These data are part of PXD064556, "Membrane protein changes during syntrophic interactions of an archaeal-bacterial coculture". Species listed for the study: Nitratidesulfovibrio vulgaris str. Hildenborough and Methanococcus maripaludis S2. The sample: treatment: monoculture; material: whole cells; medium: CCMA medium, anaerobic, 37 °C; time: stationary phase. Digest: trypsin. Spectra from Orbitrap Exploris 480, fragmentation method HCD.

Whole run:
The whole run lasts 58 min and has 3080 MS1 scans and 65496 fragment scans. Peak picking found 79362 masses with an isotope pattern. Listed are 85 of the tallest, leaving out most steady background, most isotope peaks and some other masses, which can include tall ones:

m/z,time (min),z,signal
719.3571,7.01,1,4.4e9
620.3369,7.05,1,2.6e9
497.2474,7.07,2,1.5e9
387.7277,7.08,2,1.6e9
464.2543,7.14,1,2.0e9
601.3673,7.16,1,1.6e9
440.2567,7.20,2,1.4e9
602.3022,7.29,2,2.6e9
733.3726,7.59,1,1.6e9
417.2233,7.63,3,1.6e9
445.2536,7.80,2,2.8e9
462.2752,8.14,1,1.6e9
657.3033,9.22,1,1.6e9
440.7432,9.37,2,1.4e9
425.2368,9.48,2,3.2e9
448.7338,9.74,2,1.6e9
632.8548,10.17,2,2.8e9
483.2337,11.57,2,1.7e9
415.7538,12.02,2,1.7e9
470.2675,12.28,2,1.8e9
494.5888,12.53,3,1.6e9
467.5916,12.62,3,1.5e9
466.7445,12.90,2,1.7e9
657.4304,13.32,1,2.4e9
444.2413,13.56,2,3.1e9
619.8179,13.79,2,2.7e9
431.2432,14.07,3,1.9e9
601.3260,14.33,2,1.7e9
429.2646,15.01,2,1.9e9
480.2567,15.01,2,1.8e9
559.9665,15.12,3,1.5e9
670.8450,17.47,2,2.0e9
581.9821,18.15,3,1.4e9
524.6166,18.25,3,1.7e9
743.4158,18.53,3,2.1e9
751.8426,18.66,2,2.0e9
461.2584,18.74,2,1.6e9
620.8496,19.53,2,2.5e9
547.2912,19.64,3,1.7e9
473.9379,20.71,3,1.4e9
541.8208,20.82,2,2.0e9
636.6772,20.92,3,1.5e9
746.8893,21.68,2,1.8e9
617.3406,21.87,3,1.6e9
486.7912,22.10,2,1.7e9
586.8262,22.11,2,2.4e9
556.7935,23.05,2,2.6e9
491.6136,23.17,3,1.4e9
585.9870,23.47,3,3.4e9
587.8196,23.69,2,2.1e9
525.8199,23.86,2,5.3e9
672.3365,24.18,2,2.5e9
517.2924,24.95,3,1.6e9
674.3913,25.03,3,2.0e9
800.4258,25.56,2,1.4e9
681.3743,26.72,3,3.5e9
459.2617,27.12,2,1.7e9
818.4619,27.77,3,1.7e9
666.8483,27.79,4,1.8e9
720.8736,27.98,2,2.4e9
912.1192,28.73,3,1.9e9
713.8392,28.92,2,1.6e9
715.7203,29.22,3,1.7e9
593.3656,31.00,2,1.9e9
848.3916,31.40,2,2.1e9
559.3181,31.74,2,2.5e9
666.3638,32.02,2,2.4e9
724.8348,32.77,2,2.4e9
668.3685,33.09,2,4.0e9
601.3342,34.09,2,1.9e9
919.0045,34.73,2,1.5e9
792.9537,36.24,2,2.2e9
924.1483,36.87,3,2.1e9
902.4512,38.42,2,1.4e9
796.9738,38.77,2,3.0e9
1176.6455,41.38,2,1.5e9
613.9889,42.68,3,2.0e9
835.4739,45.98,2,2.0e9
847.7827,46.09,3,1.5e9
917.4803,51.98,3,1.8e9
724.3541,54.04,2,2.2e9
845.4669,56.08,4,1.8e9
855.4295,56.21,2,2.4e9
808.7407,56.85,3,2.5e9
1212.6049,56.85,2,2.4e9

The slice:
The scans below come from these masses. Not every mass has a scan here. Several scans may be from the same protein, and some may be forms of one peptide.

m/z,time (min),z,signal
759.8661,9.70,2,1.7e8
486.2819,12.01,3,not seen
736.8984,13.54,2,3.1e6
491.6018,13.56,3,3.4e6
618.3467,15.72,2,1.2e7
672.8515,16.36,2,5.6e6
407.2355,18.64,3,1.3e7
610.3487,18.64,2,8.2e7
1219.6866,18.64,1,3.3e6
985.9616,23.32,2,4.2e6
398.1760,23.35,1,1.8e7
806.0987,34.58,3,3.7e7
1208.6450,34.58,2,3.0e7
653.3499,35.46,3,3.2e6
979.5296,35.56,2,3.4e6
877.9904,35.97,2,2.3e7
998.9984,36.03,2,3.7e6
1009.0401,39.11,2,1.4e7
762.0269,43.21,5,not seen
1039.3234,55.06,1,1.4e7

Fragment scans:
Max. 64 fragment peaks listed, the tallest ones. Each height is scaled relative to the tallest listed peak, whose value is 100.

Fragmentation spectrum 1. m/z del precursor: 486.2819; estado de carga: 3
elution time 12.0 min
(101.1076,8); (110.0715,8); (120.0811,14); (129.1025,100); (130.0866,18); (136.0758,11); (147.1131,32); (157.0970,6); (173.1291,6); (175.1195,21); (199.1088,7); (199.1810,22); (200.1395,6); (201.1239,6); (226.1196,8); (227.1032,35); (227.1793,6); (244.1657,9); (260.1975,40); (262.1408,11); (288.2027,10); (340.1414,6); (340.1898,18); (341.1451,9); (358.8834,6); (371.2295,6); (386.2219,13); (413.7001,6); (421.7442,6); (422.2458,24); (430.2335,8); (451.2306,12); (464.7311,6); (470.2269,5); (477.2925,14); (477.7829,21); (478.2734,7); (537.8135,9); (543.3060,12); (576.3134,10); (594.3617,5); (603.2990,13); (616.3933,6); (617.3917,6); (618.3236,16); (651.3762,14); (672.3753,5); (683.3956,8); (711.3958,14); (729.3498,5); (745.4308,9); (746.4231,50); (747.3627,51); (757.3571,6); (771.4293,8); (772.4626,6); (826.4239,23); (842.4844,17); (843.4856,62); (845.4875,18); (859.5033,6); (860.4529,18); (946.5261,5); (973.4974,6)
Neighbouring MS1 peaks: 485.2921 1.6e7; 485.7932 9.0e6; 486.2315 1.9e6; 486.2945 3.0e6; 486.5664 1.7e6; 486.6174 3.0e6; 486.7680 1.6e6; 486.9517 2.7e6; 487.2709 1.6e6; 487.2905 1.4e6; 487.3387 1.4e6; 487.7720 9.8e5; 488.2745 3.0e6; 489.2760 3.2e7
Annotated peaks:
147.1131: y1
260.1975: y2
244.1657: y4^2
129.1025: y1-18
130.0866: y1-17
226.1196: b2-17
101.1076: a1
Ranked matches:
1. KNIGESVLENILK, probability 20%
2. KNIGESVLENLLK, probability 20%
3. KTSRYLDSVFLK, probability 10%
From: Binding-protein-dependent transport systems inner membrane component (MMP1096, Q6LY95), if the peptide is right

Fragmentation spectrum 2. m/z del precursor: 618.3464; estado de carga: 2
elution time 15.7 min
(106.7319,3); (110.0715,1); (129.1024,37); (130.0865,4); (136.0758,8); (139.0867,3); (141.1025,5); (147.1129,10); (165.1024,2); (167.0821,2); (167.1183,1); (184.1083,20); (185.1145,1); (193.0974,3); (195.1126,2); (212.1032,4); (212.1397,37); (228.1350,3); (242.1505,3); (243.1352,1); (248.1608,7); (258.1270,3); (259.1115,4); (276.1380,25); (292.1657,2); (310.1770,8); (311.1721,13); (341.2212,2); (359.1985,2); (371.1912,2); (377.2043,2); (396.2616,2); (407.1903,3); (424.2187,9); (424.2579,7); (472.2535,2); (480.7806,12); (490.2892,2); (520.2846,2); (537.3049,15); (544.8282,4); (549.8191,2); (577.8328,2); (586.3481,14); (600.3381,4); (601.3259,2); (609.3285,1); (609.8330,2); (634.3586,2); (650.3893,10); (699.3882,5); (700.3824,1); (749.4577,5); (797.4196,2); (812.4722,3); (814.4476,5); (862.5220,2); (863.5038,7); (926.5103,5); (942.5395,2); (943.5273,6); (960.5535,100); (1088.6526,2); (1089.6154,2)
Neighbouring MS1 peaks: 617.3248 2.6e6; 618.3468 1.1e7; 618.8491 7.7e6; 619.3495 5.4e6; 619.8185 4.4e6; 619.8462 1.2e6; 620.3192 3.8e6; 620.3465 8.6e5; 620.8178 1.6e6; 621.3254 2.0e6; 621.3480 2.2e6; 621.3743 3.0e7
Annotated peaks:
147.1129: y1
310.1770: y2
424.2187: y3
537.3049: y4
650.3893: y5
749.4577: y6
863.5038: y7
960.5535: y8
480.7806: y8^2
1088.6526: y9
544.8282: y9^2
276.1380: b2
699.3882: b6
812.4722: b7
926.5103: b8
129.1024: y1-18
130.0865: y1-17
292.1657: y2-18
407.1903: y3-17
943.5273: y8-17
212.1397: b2-64
258.1270: b2-18
259.1115: b2-17
862.5220: b8-64
586.3481: parent-64^2
609.8330: parent-17^2
184.1083: internal PN-28
212.1032: internal PN
228.1350: internal IN
311.1721: internal PNV
341.2212: internal IIN
424.2579: internal PNVI
136.0758: Imm-Y
Ranked matches:
1. M(ox)KPNVIINYK, probability 99%
From: Triosephosphate isomerase (tpiA, A0A8T3W5J6)

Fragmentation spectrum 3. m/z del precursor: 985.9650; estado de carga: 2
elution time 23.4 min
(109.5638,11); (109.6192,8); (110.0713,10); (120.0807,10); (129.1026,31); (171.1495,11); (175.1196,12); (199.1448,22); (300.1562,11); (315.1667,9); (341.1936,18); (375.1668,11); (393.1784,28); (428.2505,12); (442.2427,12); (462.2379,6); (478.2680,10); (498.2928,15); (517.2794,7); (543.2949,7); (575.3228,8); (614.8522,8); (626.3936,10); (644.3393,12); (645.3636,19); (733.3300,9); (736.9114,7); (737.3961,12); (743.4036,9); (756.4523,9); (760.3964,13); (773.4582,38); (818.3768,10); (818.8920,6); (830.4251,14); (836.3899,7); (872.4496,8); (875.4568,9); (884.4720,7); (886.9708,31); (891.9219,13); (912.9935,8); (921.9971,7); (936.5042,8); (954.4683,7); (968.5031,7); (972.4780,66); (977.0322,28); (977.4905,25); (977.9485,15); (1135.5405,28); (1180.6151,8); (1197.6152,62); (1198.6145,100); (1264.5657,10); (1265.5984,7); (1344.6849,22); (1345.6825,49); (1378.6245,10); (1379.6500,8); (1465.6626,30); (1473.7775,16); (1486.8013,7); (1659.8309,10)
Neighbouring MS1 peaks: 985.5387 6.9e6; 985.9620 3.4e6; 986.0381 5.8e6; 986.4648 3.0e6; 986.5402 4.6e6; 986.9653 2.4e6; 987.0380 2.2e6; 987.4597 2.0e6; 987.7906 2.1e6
Annotated peaks:
175.1196: y1
517.2794: y4
645.3636: y5
760.3964: y6
972.4780: y8
1135.5405: y9
1378.6245: y11
1465.6626: y12
733.3300: y12^2
818.3768: y14^2
891.9219: y15^2
393.1784: b4
836.3899: b8
954.4683: y8-18
375.1668: b4-18
315.1667: internal ISN
120.0807: Imm-F
Ranked matches:
1. STFGISNEYPDDKNLDR, probability 99%
From: Conserved hypothetical archaeal protein (MMP0241, Q6M0M9)
Further peaks fit a co-eluting peptide: VVIGEKFPEVEVTTTHGK/2 at m/z 985.54, with b2 199.1448, y3 341.1936, y4 442.2427, b5 498.2928, b6 626.3936, y6 644.3393, y7 743.4036, b7 773.4582, y8 872.4496, y11 1197.6152, y12 1344.6849

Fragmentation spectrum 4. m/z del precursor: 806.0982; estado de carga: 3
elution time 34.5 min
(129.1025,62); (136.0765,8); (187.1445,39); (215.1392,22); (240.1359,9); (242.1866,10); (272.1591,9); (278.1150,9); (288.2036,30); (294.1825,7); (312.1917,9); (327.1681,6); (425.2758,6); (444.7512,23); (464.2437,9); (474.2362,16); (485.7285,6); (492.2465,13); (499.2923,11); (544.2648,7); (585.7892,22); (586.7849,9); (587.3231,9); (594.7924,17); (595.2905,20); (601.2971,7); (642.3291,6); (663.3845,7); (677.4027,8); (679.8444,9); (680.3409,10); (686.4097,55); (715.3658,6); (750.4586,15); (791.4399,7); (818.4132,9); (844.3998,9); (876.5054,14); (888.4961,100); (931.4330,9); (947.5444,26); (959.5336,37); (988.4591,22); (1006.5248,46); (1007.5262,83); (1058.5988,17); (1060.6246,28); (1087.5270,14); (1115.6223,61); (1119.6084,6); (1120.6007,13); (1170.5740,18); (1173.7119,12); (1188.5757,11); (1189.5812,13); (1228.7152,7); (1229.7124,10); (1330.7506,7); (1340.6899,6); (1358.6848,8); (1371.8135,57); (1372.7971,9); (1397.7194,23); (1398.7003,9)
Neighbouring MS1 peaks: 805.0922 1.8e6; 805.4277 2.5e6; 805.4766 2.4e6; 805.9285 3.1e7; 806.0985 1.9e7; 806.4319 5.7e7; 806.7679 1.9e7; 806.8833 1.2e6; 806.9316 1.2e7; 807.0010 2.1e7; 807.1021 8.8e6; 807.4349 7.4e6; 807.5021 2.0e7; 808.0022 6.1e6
Annotated peaks:
288.2036: y2
663.3845: y5
791.4399: y6
888.4961: y7
444.7512: y7^2
959.5336: y8
1058.5988: y9
1115.6223: y10
1228.7152: y11
499.2923: b5
715.3658: b7
844.3998: b8
931.4330: b9
988.4591: b10
1087.5270: b11
544.2648: b11^2
1188.5757: b12
594.7924: b12^2
1358.6848: b14
679.8444: b14^2
1007.5262: b20^2
485.7285: b10-18^2
1170.5740: b12-18
585.7892: b12-18^2
642.3291: b13-18^2
601.2971: internal PQFLD
595.2905: b12^2+i
680.3409: b14^2+i
1189.5812: b12+i
1229.7124: y11+i
Ranked matches:
1. AAEKVSEESGVTIGVAPQFLDLR, probability 99%
From: Triosephosphate isomerase (tpiA, A0A8T3W5J6)
Further peaks fit a co-eluting peptide: TLGGYIPTNETFKGL/2 at m/z 805.93, with b2 215.1392, b3 272.1591, b5 492.2465, y9 1006.5248, y10 1119.6084

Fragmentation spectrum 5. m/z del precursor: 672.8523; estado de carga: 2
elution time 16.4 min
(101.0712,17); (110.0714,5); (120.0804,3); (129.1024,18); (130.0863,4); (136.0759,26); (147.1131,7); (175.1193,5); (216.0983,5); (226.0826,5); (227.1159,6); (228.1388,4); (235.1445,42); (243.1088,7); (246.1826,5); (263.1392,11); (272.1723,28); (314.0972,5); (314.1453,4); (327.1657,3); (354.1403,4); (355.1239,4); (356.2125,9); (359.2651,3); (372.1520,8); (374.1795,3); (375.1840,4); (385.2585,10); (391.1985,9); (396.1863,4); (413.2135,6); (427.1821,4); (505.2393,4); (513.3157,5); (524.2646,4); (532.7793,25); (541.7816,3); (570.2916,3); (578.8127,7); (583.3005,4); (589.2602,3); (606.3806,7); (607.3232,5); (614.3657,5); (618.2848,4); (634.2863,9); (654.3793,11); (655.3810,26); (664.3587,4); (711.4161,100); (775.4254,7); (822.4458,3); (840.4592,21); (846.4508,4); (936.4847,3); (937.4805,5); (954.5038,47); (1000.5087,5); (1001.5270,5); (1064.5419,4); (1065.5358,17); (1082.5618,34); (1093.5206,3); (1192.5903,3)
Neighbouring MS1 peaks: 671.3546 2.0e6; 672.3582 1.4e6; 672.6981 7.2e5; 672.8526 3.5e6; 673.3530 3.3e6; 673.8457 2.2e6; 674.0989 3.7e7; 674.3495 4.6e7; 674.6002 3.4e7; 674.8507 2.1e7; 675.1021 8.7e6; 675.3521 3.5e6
Annotated peaks:
175.1193: y1
272.1723: y2
385.2585: y3
513.3157: y4
614.3657: y5
711.4161: y6
356.2125: y6^2
840.4592: y7
954.5038: y8
1082.5618: y9
541.7816: y9^2
263.1392: b2
391.1985: b3
505.2393: b4
634.2863: b5
822.4458: y7-18
936.4847: y8-18
937.4805: y8-17
1064.5419: y9-18
1065.5358: y9-17
532.7793: y9-18^2
235.1445: a2
243.1088: internal QN
327.1657: internal PTQ
354.1403: internal QNE-18
372.1520: internal QNE
101.0712: Imm-Q
136.0759: Imm-Y
Ranked matches:
1. YVQNEPTQIPR, probability 99%
From: Conserved hypothetical archaeal protein (MMP0241, Q6M0M9)

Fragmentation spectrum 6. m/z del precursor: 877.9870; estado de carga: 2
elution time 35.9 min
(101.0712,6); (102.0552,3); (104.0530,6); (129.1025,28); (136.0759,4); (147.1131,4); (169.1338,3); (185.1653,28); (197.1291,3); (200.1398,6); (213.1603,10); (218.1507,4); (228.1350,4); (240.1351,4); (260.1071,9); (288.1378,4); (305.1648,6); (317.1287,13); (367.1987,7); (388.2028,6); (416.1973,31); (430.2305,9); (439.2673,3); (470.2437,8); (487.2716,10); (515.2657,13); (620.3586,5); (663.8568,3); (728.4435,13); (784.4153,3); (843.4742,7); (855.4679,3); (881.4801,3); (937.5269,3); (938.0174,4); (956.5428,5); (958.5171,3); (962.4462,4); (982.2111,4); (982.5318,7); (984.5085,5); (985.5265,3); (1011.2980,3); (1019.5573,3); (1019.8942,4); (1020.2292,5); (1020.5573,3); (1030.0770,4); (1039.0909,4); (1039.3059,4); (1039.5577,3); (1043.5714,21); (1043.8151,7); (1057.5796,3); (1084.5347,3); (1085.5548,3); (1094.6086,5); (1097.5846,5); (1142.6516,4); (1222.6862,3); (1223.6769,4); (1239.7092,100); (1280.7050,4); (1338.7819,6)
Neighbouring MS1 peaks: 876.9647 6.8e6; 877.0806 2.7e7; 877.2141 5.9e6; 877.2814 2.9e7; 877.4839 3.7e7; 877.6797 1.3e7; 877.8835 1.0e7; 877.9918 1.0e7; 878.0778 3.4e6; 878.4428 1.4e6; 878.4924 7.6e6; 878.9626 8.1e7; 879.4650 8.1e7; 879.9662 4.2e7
Annotated peaks: no ion series assigned
Ranked matches: no confident match

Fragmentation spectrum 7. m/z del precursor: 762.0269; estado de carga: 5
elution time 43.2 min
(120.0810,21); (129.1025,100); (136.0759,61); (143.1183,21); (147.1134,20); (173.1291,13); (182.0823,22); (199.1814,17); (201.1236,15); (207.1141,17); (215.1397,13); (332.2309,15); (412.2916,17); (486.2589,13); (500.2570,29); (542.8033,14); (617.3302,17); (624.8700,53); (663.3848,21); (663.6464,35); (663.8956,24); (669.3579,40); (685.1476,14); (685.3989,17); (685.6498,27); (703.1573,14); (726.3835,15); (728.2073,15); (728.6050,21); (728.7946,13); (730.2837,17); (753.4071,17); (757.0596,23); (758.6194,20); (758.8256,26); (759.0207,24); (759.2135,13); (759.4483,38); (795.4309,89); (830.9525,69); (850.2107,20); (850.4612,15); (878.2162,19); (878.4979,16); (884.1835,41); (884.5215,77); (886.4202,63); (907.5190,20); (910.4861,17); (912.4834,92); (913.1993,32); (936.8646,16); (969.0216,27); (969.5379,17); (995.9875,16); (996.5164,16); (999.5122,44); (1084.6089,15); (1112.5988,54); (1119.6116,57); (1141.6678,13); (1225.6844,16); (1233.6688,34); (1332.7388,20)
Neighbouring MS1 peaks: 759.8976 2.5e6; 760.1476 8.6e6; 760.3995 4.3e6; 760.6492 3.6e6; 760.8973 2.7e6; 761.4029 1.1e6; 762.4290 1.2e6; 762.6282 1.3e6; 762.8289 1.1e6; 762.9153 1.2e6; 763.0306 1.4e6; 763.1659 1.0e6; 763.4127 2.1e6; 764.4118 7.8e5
Annotated peaks: no ion series assigned
Ranked matches: unknown

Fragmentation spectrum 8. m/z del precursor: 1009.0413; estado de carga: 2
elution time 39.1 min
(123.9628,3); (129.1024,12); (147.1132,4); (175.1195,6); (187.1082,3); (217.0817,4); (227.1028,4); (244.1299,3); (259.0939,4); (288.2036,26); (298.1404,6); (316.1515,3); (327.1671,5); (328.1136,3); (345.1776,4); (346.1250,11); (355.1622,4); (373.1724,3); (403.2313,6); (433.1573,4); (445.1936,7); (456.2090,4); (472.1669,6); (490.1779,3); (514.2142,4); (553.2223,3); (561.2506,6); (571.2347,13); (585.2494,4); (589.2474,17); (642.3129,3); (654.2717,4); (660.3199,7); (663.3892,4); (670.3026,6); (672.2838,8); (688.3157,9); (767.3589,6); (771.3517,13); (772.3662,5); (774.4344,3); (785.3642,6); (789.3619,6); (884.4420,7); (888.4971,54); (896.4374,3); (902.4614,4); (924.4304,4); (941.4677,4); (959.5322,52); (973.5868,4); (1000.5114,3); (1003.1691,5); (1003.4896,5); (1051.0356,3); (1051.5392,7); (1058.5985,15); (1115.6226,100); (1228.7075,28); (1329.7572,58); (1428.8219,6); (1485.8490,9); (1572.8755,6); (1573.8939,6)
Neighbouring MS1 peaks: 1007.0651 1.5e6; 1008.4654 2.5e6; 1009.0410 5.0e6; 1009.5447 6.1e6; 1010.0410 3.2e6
Against scan 4, the neutral mass is about 399.20 Da lighter. The peaks in common include that scan's y2, y5, y7, y8, y9, y10 and y11. Moved by the same mass: that scan's b8 to 445.1936 (b4 here), b10 to 589.2474 (b6 here), b11 to 688.3157 (b7 here), b12 to 789.3619 (b8 here).
Annotated peaks:
175.1195: y1
288.2036: y2
403.2313: y3
663.3892: y5
888.4971: y7
959.5322: y8
1058.5985: y9
1115.6226: y10
1228.7075: y11
1329.7572: y12
1428.8219: y13
1485.8490: y14
1572.8755: y15
187.1082: b2
316.1515: b3
445.1936: b4
589.2474: b6
688.3157: b7
789.3619: b8
298.1404: b3-18
514.2142: b5-18
571.2347: b6-18
670.3026: b7-18
771.3517: b8-18
884.4420: b9-18
941.4677: b10-18
561.2506: a6
660.3199: a7
217.0817: internal SE
244.1299: internal SGV
259.0939: internal EE
328.1136: internal SEE-18
345.1776: internal SGVT
346.1250: internal SEE
373.1724: internal ESGV
433.1573: internal SEES
Ranked matches:
1. VSEESGVTIGVAPQFLDLR, probability 99%
From: Triosephosphate isomerase (tpiA, A0A8T3W5J6)

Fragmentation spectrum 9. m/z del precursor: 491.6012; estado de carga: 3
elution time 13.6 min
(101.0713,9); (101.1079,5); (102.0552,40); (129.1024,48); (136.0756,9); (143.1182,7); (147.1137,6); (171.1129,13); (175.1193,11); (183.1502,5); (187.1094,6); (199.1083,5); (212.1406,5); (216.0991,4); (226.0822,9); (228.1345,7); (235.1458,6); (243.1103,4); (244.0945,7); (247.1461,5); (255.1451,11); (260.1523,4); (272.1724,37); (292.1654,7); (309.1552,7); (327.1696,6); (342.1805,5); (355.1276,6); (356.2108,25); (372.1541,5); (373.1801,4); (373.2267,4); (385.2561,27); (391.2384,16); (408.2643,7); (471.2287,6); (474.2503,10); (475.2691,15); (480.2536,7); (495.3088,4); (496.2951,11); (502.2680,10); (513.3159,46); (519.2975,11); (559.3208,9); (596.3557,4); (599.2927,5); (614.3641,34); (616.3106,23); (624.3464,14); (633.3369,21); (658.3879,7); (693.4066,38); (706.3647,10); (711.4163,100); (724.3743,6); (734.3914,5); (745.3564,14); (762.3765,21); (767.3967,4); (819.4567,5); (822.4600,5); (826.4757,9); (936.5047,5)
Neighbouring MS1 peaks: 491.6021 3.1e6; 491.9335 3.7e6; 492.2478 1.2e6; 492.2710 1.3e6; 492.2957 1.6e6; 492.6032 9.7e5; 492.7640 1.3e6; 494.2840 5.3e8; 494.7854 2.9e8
Against scan 5, this peptide measures about 128.09 Da heavier. Recurring here: scan 5's y1, y2, y3, y4, y5, y6 and y6^2. Shifted by that mass: that scan's b2 to 391.2384 (b3 here), b3 to 519.2975 (b4 here), b4 to 633.3369 (b5 here), b5 to 762.3765 (b6 here).
Annotated peaks:
175.1193: y1
272.1724: y2
385.2561: y3
513.3159: y4
614.3641: y5
711.4163: y6
356.2108: y6^2
292.1654: b2
391.2384: b3
519.2975: b4
260.1523: b4^2
633.3369: b5
762.3765: b6
255.1451: y2-17
596.3557: y5-18
693.4066: y6-18
373.2267: b3-18
502.2680: b4-17
616.3106: b5-17
745.3564: b6-17
373.1801: b6-17^2
101.1079: a1
171.1129: internal PT-28
199.1083: internal PT
216.0991: internal NE-28
226.0822: internal NE-18
228.1345: internal VQ
243.1103: internal QN
244.0945: internal NE
309.1552: internal PTQ-18
327.1696: internal PTQ
342.1805: internal VQN
372.1541: internal QNE
101.0713: Imm-Q
102.0552: Imm-E
136.0756: Imm-Y
Ranked matches:
1. KYVQNEPTQIPR, probability 99%
From: Conserved hypothetical archaeal protein (MMP0241, Q6M0M9)

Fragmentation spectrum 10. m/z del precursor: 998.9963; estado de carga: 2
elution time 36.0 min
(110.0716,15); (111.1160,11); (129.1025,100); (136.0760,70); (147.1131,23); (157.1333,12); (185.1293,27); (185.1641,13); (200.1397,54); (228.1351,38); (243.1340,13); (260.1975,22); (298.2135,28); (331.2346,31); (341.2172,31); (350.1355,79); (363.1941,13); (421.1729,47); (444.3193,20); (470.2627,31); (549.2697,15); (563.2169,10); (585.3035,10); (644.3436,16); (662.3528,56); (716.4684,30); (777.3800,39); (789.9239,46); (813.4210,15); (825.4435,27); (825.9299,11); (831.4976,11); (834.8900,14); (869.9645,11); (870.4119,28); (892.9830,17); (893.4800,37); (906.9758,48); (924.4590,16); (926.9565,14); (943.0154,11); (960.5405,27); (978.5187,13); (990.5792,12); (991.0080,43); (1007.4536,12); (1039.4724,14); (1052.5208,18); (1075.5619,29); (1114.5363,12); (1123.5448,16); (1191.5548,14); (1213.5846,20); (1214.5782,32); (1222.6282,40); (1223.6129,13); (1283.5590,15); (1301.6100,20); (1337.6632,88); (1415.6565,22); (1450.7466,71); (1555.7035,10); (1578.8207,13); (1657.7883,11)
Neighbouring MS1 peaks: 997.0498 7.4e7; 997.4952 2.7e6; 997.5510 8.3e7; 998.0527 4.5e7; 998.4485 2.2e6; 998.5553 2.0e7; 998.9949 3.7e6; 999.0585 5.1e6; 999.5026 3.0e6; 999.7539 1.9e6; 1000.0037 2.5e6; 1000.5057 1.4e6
Annotated peaks:
147.1131: y1
585.3035: y4
1213.5846: y10
228.1351: b2
341.2172: b3
470.2627: b4
129.1025: y1-18
200.1397: a2
136.0760: Imm-Y
Ranked matches:
1. NLIEINSPSDLTDYQFK, probability 90%
From: Conserved hypothetical archaeal protein (MMP0241, Q6M0M9)

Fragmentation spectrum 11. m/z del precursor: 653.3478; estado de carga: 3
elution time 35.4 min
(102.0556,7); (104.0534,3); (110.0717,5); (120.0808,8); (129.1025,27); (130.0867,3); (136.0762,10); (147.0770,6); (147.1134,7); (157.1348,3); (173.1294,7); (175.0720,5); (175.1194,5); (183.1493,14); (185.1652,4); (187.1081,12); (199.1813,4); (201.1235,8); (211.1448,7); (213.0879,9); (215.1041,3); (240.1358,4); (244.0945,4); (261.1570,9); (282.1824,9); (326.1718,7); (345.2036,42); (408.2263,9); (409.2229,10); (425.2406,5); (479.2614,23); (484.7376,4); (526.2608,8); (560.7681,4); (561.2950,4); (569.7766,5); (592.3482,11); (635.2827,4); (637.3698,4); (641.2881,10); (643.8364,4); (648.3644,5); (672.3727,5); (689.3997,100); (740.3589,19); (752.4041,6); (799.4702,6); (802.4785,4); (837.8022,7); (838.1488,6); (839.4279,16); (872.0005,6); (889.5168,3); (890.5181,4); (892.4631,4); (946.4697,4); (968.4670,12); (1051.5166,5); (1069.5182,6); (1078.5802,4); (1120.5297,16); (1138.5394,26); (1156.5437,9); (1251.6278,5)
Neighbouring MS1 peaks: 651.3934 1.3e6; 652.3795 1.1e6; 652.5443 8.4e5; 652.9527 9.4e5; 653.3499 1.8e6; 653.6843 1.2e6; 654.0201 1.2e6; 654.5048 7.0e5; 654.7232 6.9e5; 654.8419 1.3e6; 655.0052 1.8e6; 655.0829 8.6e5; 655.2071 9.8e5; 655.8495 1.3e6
Annotated peaks:
147.1134: y1
261.1570: y2
408.2263: y3
479.2614: y4
240.1358: y4^2
592.3482: y5
689.3997: y6
345.2036: y6^2
802.4785: y7
889.5168: y8
175.0720: b2
641.2881: b6
740.3589: b7
839.4279: b8
968.4670: b9
484.7376: b9^2
1069.5182: b10
1156.5437: b11
129.1025: y1-18
130.0867: y1-17
672.3727: y6-17
244.0945: b3-18
1051.5166: b10-18
526.2608: b10-18^2
1138.5394: b11-18
569.7766: b11-18^2
1251.6278: b12-18
147.0770: a2
173.1294: internal SL-28
183.1493: internal IP-28
201.1235: internal SL
211.1448: internal IP
282.1824: internal PIA
102.0556: Imm-E
110.0717: Imm-H
120.0808: Imm-F
890.5181: y8+i
Ranked matches:
1. SSSLEHVVETSIPIAFNK, probability 99%
From: Conserved hypothetical archaeal protein (MMP0241, Q6M0M9)

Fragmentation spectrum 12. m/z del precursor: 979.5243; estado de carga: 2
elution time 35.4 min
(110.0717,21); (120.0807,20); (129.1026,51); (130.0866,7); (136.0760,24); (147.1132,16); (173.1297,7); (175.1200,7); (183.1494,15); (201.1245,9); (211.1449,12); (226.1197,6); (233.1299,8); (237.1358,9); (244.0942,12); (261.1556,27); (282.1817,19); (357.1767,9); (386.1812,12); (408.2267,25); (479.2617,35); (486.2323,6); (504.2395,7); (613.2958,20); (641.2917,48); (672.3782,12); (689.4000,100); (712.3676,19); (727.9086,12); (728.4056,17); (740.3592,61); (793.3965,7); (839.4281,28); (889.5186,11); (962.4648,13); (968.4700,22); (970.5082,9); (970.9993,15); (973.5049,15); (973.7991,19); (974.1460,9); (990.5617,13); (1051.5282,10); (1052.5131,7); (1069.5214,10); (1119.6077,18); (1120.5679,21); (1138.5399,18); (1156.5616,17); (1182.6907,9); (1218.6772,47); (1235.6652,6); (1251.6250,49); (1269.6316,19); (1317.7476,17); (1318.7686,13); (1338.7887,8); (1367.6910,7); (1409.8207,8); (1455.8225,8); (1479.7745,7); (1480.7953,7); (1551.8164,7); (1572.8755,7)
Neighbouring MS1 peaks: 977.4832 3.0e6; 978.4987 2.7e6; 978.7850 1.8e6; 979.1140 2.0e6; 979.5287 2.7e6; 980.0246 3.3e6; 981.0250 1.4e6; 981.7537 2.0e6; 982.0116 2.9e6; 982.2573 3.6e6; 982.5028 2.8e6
Same neutral mass as scan 11, in a different charge state and at about the same time. The peaks in common include that scan's b10, b11, y1, y2, y3, y4, y6 and y8.
Annotated peaks:
147.1132: y1
261.1556: y2
408.2267: y3
479.2617: y4
689.4000: y6
889.5186: y8
990.5617: y9
1119.6077: y10
1218.6772: y11
1317.7476: y12
727.9086: y13^2
641.2917: b6
740.3592: b7
839.4281: b8
968.4700: b9
1069.5214: b10
1156.5616: b11
1269.6316: b12
1479.7745: b14
129.1026: y1-18
130.0866: y1-17
672.3782: y6-17
244.0942: b3-18
357.1767: b4-18
1138.5399: b11-18
1251.6250: b12-18
613.2958: a6
712.3676: a7
970.5082: parent-18^2
970.9993: parent-17^2
173.1297: internal SL-28
183.1494: internal IP-28
201.1245: internal SL
211.1449: internal IP
237.1358: internal HV
282.1817: internal PIA
110.0717: Imm-H
120.0807: Imm-F
728.4056: y13^2+i
Ranked matches:
1. SSSLEHVVETSIPIAFNK, probability 99%
From: Conserved hypothetical archaeal protein (MMP0241, Q6M0M9)

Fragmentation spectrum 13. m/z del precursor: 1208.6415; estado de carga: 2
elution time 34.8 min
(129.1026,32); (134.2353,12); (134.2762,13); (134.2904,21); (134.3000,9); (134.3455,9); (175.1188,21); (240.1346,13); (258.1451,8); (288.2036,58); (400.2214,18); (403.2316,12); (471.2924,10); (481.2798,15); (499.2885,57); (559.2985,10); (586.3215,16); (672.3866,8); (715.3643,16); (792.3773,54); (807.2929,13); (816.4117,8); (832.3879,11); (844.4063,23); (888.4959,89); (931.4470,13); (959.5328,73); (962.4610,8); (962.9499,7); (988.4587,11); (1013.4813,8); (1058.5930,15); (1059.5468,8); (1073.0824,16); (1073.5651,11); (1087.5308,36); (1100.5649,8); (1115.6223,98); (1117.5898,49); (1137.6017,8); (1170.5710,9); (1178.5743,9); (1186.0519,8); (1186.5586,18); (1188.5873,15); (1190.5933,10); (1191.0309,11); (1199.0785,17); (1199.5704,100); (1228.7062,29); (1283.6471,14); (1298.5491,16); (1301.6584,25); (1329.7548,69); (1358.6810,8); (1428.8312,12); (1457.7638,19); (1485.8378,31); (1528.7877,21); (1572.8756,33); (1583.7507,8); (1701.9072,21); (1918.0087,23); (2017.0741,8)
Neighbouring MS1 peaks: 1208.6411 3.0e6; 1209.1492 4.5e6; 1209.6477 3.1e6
Same neutral mass as scan 4, at another charge and at about the same time. Recurring here: scan 4's b12, b14, y2, y7, y8, y9, y10 and y11.
Annotated peaks:
175.1188: y1
288.2036: y2
403.2316: y3
888.4959: y7
959.5328: y8
1058.5930: y9
1115.6223: y10
1228.7062: y11
1329.7548: y12
1428.8312: y13
1485.8378: y14
1572.8756: y15
1701.9072: y16
1918.0087: y18
2017.0741: y19
1073.0824: y20^2
1137.6017: y21^2
400.2214: b4
499.2885: b5
586.3215: b6
715.3643: b7
844.4063: b8
931.4470: b9
988.4587: b10
1087.5308: b11
1188.5873: b12
1301.6584: b13
1358.6810: b14
1457.7638: b15
1528.7877: b16
481.2798: b5-18
1170.5710: b12-18
1283.6471: b13-18
471.2924: a5
816.4117: a8
240.1346: internal EK-18
258.1451: internal EK
Ranked matches:
1. AAEKVSEESGVTIGVAPQFLDLR, probability 99%
From: Triosephosphate isomerase (tpiA, A0A8T3W5J6)

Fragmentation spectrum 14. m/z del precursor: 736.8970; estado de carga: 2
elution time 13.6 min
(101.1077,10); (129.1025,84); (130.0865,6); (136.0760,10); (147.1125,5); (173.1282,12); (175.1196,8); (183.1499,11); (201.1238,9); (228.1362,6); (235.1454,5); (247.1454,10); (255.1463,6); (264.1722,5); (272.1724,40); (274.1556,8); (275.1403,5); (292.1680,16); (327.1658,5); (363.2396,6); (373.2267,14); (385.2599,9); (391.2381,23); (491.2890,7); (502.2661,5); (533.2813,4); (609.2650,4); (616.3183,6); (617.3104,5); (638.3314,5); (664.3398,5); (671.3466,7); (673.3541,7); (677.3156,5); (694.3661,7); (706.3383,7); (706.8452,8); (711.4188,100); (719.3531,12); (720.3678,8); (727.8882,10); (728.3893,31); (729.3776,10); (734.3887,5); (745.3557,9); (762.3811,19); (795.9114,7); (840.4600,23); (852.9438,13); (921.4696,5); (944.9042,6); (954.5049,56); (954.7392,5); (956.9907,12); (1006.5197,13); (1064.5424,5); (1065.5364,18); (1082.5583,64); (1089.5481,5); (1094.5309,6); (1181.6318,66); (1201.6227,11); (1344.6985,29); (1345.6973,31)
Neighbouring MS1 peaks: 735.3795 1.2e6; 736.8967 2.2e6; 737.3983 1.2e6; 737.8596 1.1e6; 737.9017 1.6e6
The same neutral mass as scan 9, at another charge and at about the same time. The peaks in common include that scan's b2, b3, b6, y1, y2, y3 and y6.
Annotated peaks:
175.1196: y1
272.1724: y2
385.2599: y3
711.4188: y6
840.4600: y7
954.5049: y8
1082.5583: y9
1181.6318: y10
1344.6985: y11
292.1680: b2
391.2381: b3
762.3811: b6
1201.6227: b10
255.1463: y2-17
1064.5424: y9-18
1065.5364: y9-17
664.3398: y11-17^2
274.1556: b2-18
275.1403: b2-17
373.2267: b3-18
502.2661: b4-17
616.3183: b5-17
745.3557: b6-17
101.1077: a1
264.1722: a2
363.2396: a3
734.3887: a6
727.8882: parent-18^2
728.3893: parent-17^2
228.1362: internal VQ
327.1658: internal PTQ
136.0760: Imm-Y
1345.6973: y11+i
Ranked matches:
1. KYVQNEPTQIPR, probability 99%
From: Conserved hypothetical archaeal protein (MMP0241, Q6M0M9)

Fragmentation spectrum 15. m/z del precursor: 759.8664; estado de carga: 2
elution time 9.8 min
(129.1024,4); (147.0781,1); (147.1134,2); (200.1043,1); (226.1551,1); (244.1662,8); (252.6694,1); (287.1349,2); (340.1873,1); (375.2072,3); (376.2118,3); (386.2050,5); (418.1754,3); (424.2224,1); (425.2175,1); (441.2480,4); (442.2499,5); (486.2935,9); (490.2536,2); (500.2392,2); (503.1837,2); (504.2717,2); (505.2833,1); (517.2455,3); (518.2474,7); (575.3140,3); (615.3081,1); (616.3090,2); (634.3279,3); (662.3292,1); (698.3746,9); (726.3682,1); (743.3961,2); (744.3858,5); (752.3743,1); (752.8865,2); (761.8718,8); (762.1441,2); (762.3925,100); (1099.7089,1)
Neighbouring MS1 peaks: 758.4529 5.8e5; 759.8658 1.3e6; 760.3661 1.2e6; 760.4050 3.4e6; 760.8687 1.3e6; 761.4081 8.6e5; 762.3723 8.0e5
Annotated peaks: no ion series assigned
Ranked matches: no peptide assigned

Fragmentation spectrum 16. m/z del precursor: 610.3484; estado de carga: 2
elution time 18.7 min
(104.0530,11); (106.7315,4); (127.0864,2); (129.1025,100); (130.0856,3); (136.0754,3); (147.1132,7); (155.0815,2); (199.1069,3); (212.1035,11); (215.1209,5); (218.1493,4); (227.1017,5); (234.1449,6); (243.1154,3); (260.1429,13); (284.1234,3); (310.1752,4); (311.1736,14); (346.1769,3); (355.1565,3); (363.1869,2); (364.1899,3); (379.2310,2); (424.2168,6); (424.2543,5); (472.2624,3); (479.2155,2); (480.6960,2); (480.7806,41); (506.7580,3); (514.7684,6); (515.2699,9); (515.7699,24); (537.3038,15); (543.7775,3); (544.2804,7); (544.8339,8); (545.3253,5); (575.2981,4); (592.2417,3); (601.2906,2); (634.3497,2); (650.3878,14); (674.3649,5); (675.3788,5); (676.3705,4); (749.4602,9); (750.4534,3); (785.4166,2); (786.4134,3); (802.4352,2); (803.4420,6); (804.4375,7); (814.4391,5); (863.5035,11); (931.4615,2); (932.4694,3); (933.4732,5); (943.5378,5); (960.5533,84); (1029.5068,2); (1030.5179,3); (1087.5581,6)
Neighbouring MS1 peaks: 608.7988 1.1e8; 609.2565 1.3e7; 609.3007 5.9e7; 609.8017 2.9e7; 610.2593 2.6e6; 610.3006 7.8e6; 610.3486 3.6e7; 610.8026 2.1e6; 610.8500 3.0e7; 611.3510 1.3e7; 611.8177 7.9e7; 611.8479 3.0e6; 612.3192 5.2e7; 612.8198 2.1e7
Relative to scan 2, the neutral mass is about 16.00 Da lighter. Shared peaks include scan 2's y3, y4, y5, y6, y7, y8, y8^2 and y9^2. Shifted by that mass: scan 2's b2 to 260.1429.
Annotated peaks:
147.1132: y1
310.1752: y2
424.2168: y3
537.3038: y4
650.3878: y5
749.4602: y6
863.5035: y7
960.5533: y8
480.7806: y8^2
544.8339: y9^2
260.1429: b2
129.1025: y1-18
130.0856: y1-17
472.2624: y8-17^2
243.1154: b2-17
212.1035: internal PN
311.1736: internal PNV
424.2543: internal PNVI
104.0530: Imm-M
136.0754: Imm-Y
Ranked matches:
1. MKPNVIINYK, probability 99%
From: Triosephosphate isomerase (tpiA, A0A8T3W5J6)

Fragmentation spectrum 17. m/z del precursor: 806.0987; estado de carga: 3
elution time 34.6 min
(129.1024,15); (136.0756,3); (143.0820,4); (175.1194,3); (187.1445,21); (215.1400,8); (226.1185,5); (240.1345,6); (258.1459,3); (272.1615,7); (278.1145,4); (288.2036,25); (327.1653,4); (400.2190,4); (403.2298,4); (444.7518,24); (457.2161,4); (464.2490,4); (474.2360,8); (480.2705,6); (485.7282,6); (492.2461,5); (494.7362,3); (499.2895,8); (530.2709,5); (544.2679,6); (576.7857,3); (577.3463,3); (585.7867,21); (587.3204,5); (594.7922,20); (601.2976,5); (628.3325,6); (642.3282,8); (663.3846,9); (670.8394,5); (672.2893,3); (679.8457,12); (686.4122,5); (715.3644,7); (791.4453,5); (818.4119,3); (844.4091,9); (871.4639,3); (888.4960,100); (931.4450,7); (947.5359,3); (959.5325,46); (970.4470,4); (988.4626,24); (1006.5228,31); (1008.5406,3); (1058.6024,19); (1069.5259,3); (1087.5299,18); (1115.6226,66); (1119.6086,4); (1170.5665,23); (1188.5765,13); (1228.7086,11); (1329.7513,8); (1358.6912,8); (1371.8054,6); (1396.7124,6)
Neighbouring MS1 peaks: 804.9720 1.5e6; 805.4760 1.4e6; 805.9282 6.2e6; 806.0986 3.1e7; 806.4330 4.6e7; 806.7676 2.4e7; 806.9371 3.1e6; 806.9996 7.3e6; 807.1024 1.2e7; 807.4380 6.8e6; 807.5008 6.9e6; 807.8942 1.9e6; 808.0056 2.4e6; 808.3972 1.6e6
Same precursor as scan 4 and at about the same time. The peaks in common include that scan's y5, y6, y7, y7^2, y8, y9, y10 and y11.
Annotated peaks:
175.1194: y1
288.2036: y2
403.2298: y3
663.3846: y5
791.4453: y6
888.4960: y7
444.7518: y7^2
959.5325: y8
480.2705: y8^2
1058.6024: y9
1115.6226: y10
1228.7086: y11
1329.7513: y12
143.0820: b2
400.2190: b4
499.2895: b5
715.3644: b7
844.4091: b8
931.4450: b9
988.4626: b10
494.7362: b10^2
1087.5299: b11
544.2679: b11^2
1188.5765: b12
594.7922: b12^2
1358.6912: b14
679.8457: b14^2
871.4639: y7-17
457.2161: b9-18^2
970.4470: b10-18
485.7282: b10-18^2
1069.5259: b11-18
1170.5665: b12-18
585.7867: b12-18^2
642.3282: b13-18^2
670.8394: b14-18^2
226.1185: internal PQ
240.1345: internal EK-18
258.1459: internal EK
601.2976: internal PQFLD
Ranked matches:
1. AAEKVSEESGVTIGVAPQFLDLR, probability 99%
From: Triosephosphate isomerase (tpiA, A0A8T3W5J6)
Further peaks fit a co-eluting peptide: TLGGYIPTNETFKGL/2 at m/z 805.93, with b2 215.1400, b3 272.1615, b5 492.2461, y9 1006.5228, y10 1119.6086, y13 1396.7124

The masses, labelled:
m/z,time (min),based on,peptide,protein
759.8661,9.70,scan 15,unknown,-
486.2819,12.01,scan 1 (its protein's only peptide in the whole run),KNIGESVLENILK (only a guess),"Binding-protein-dependent transport systems inner membrane component (Q6LY95), if the peptide is right (rests on one peptide)"
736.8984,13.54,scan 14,KYVQNEPTQIPR,Conserved hypothetical archaeal protein (Q6M0M9)
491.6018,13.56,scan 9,KYVQNEPTQIPR,Conserved hypothetical archaeal protein (Q6M0M9)
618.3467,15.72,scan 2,M(ox)KPNVIINYK,tpiA
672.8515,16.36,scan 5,YVQNEPTQIPR,Conserved hypothetical archaeal protein (Q6M0M9)
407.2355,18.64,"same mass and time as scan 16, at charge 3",MKPNVIINYK,tpiA
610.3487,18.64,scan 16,MKPNVIINYK,tpiA
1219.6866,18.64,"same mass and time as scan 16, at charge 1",MKPNVIINYK,tpiA
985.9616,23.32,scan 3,STFGISNEYPDDKNLDR,Conserved hypothetical archaeal protein (Q6M0M9)
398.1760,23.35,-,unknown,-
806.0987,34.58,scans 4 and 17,AAEKVSEESGVTIGVAPQFLDLR,tpiA
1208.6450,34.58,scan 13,AAEKVSEESGVTIGVAPQFLDLR,tpiA
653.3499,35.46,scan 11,SSSLEHVVETSIPIAFNK,Conserved hypothetical archaeal protein (Q6M0M9)
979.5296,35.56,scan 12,SSSLEHVVETSIPIAFNK,Conserved hypothetical archaeal protein (Q6M0M9)
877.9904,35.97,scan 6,unknown,-
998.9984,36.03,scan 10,NLIEINSPSDLTDYQFK,Conserved hypothetical archaeal protein (Q6M0M9)
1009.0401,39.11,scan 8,VSEESGVTIGVAPQFLDLR,tpiA
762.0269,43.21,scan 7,unknown,-
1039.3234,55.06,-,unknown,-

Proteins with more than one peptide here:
- Scans 2, 4, 8, 13, 16 and 17: 3 peptides of Triosephosphate isomerase (tpiA, A0A8T3W5J6). These scans cover residues 1-10 and 26-48 of its 221 residues.
- Scans 3, 5, 9, 10, 11, 12 and 14: 5 peptides of Conserved hypothetical archaeal protein (MMP0241, Q6M0M9). These scans cover residues 45-62, 173-189, 405-421 and 514-525 of its 587 residues.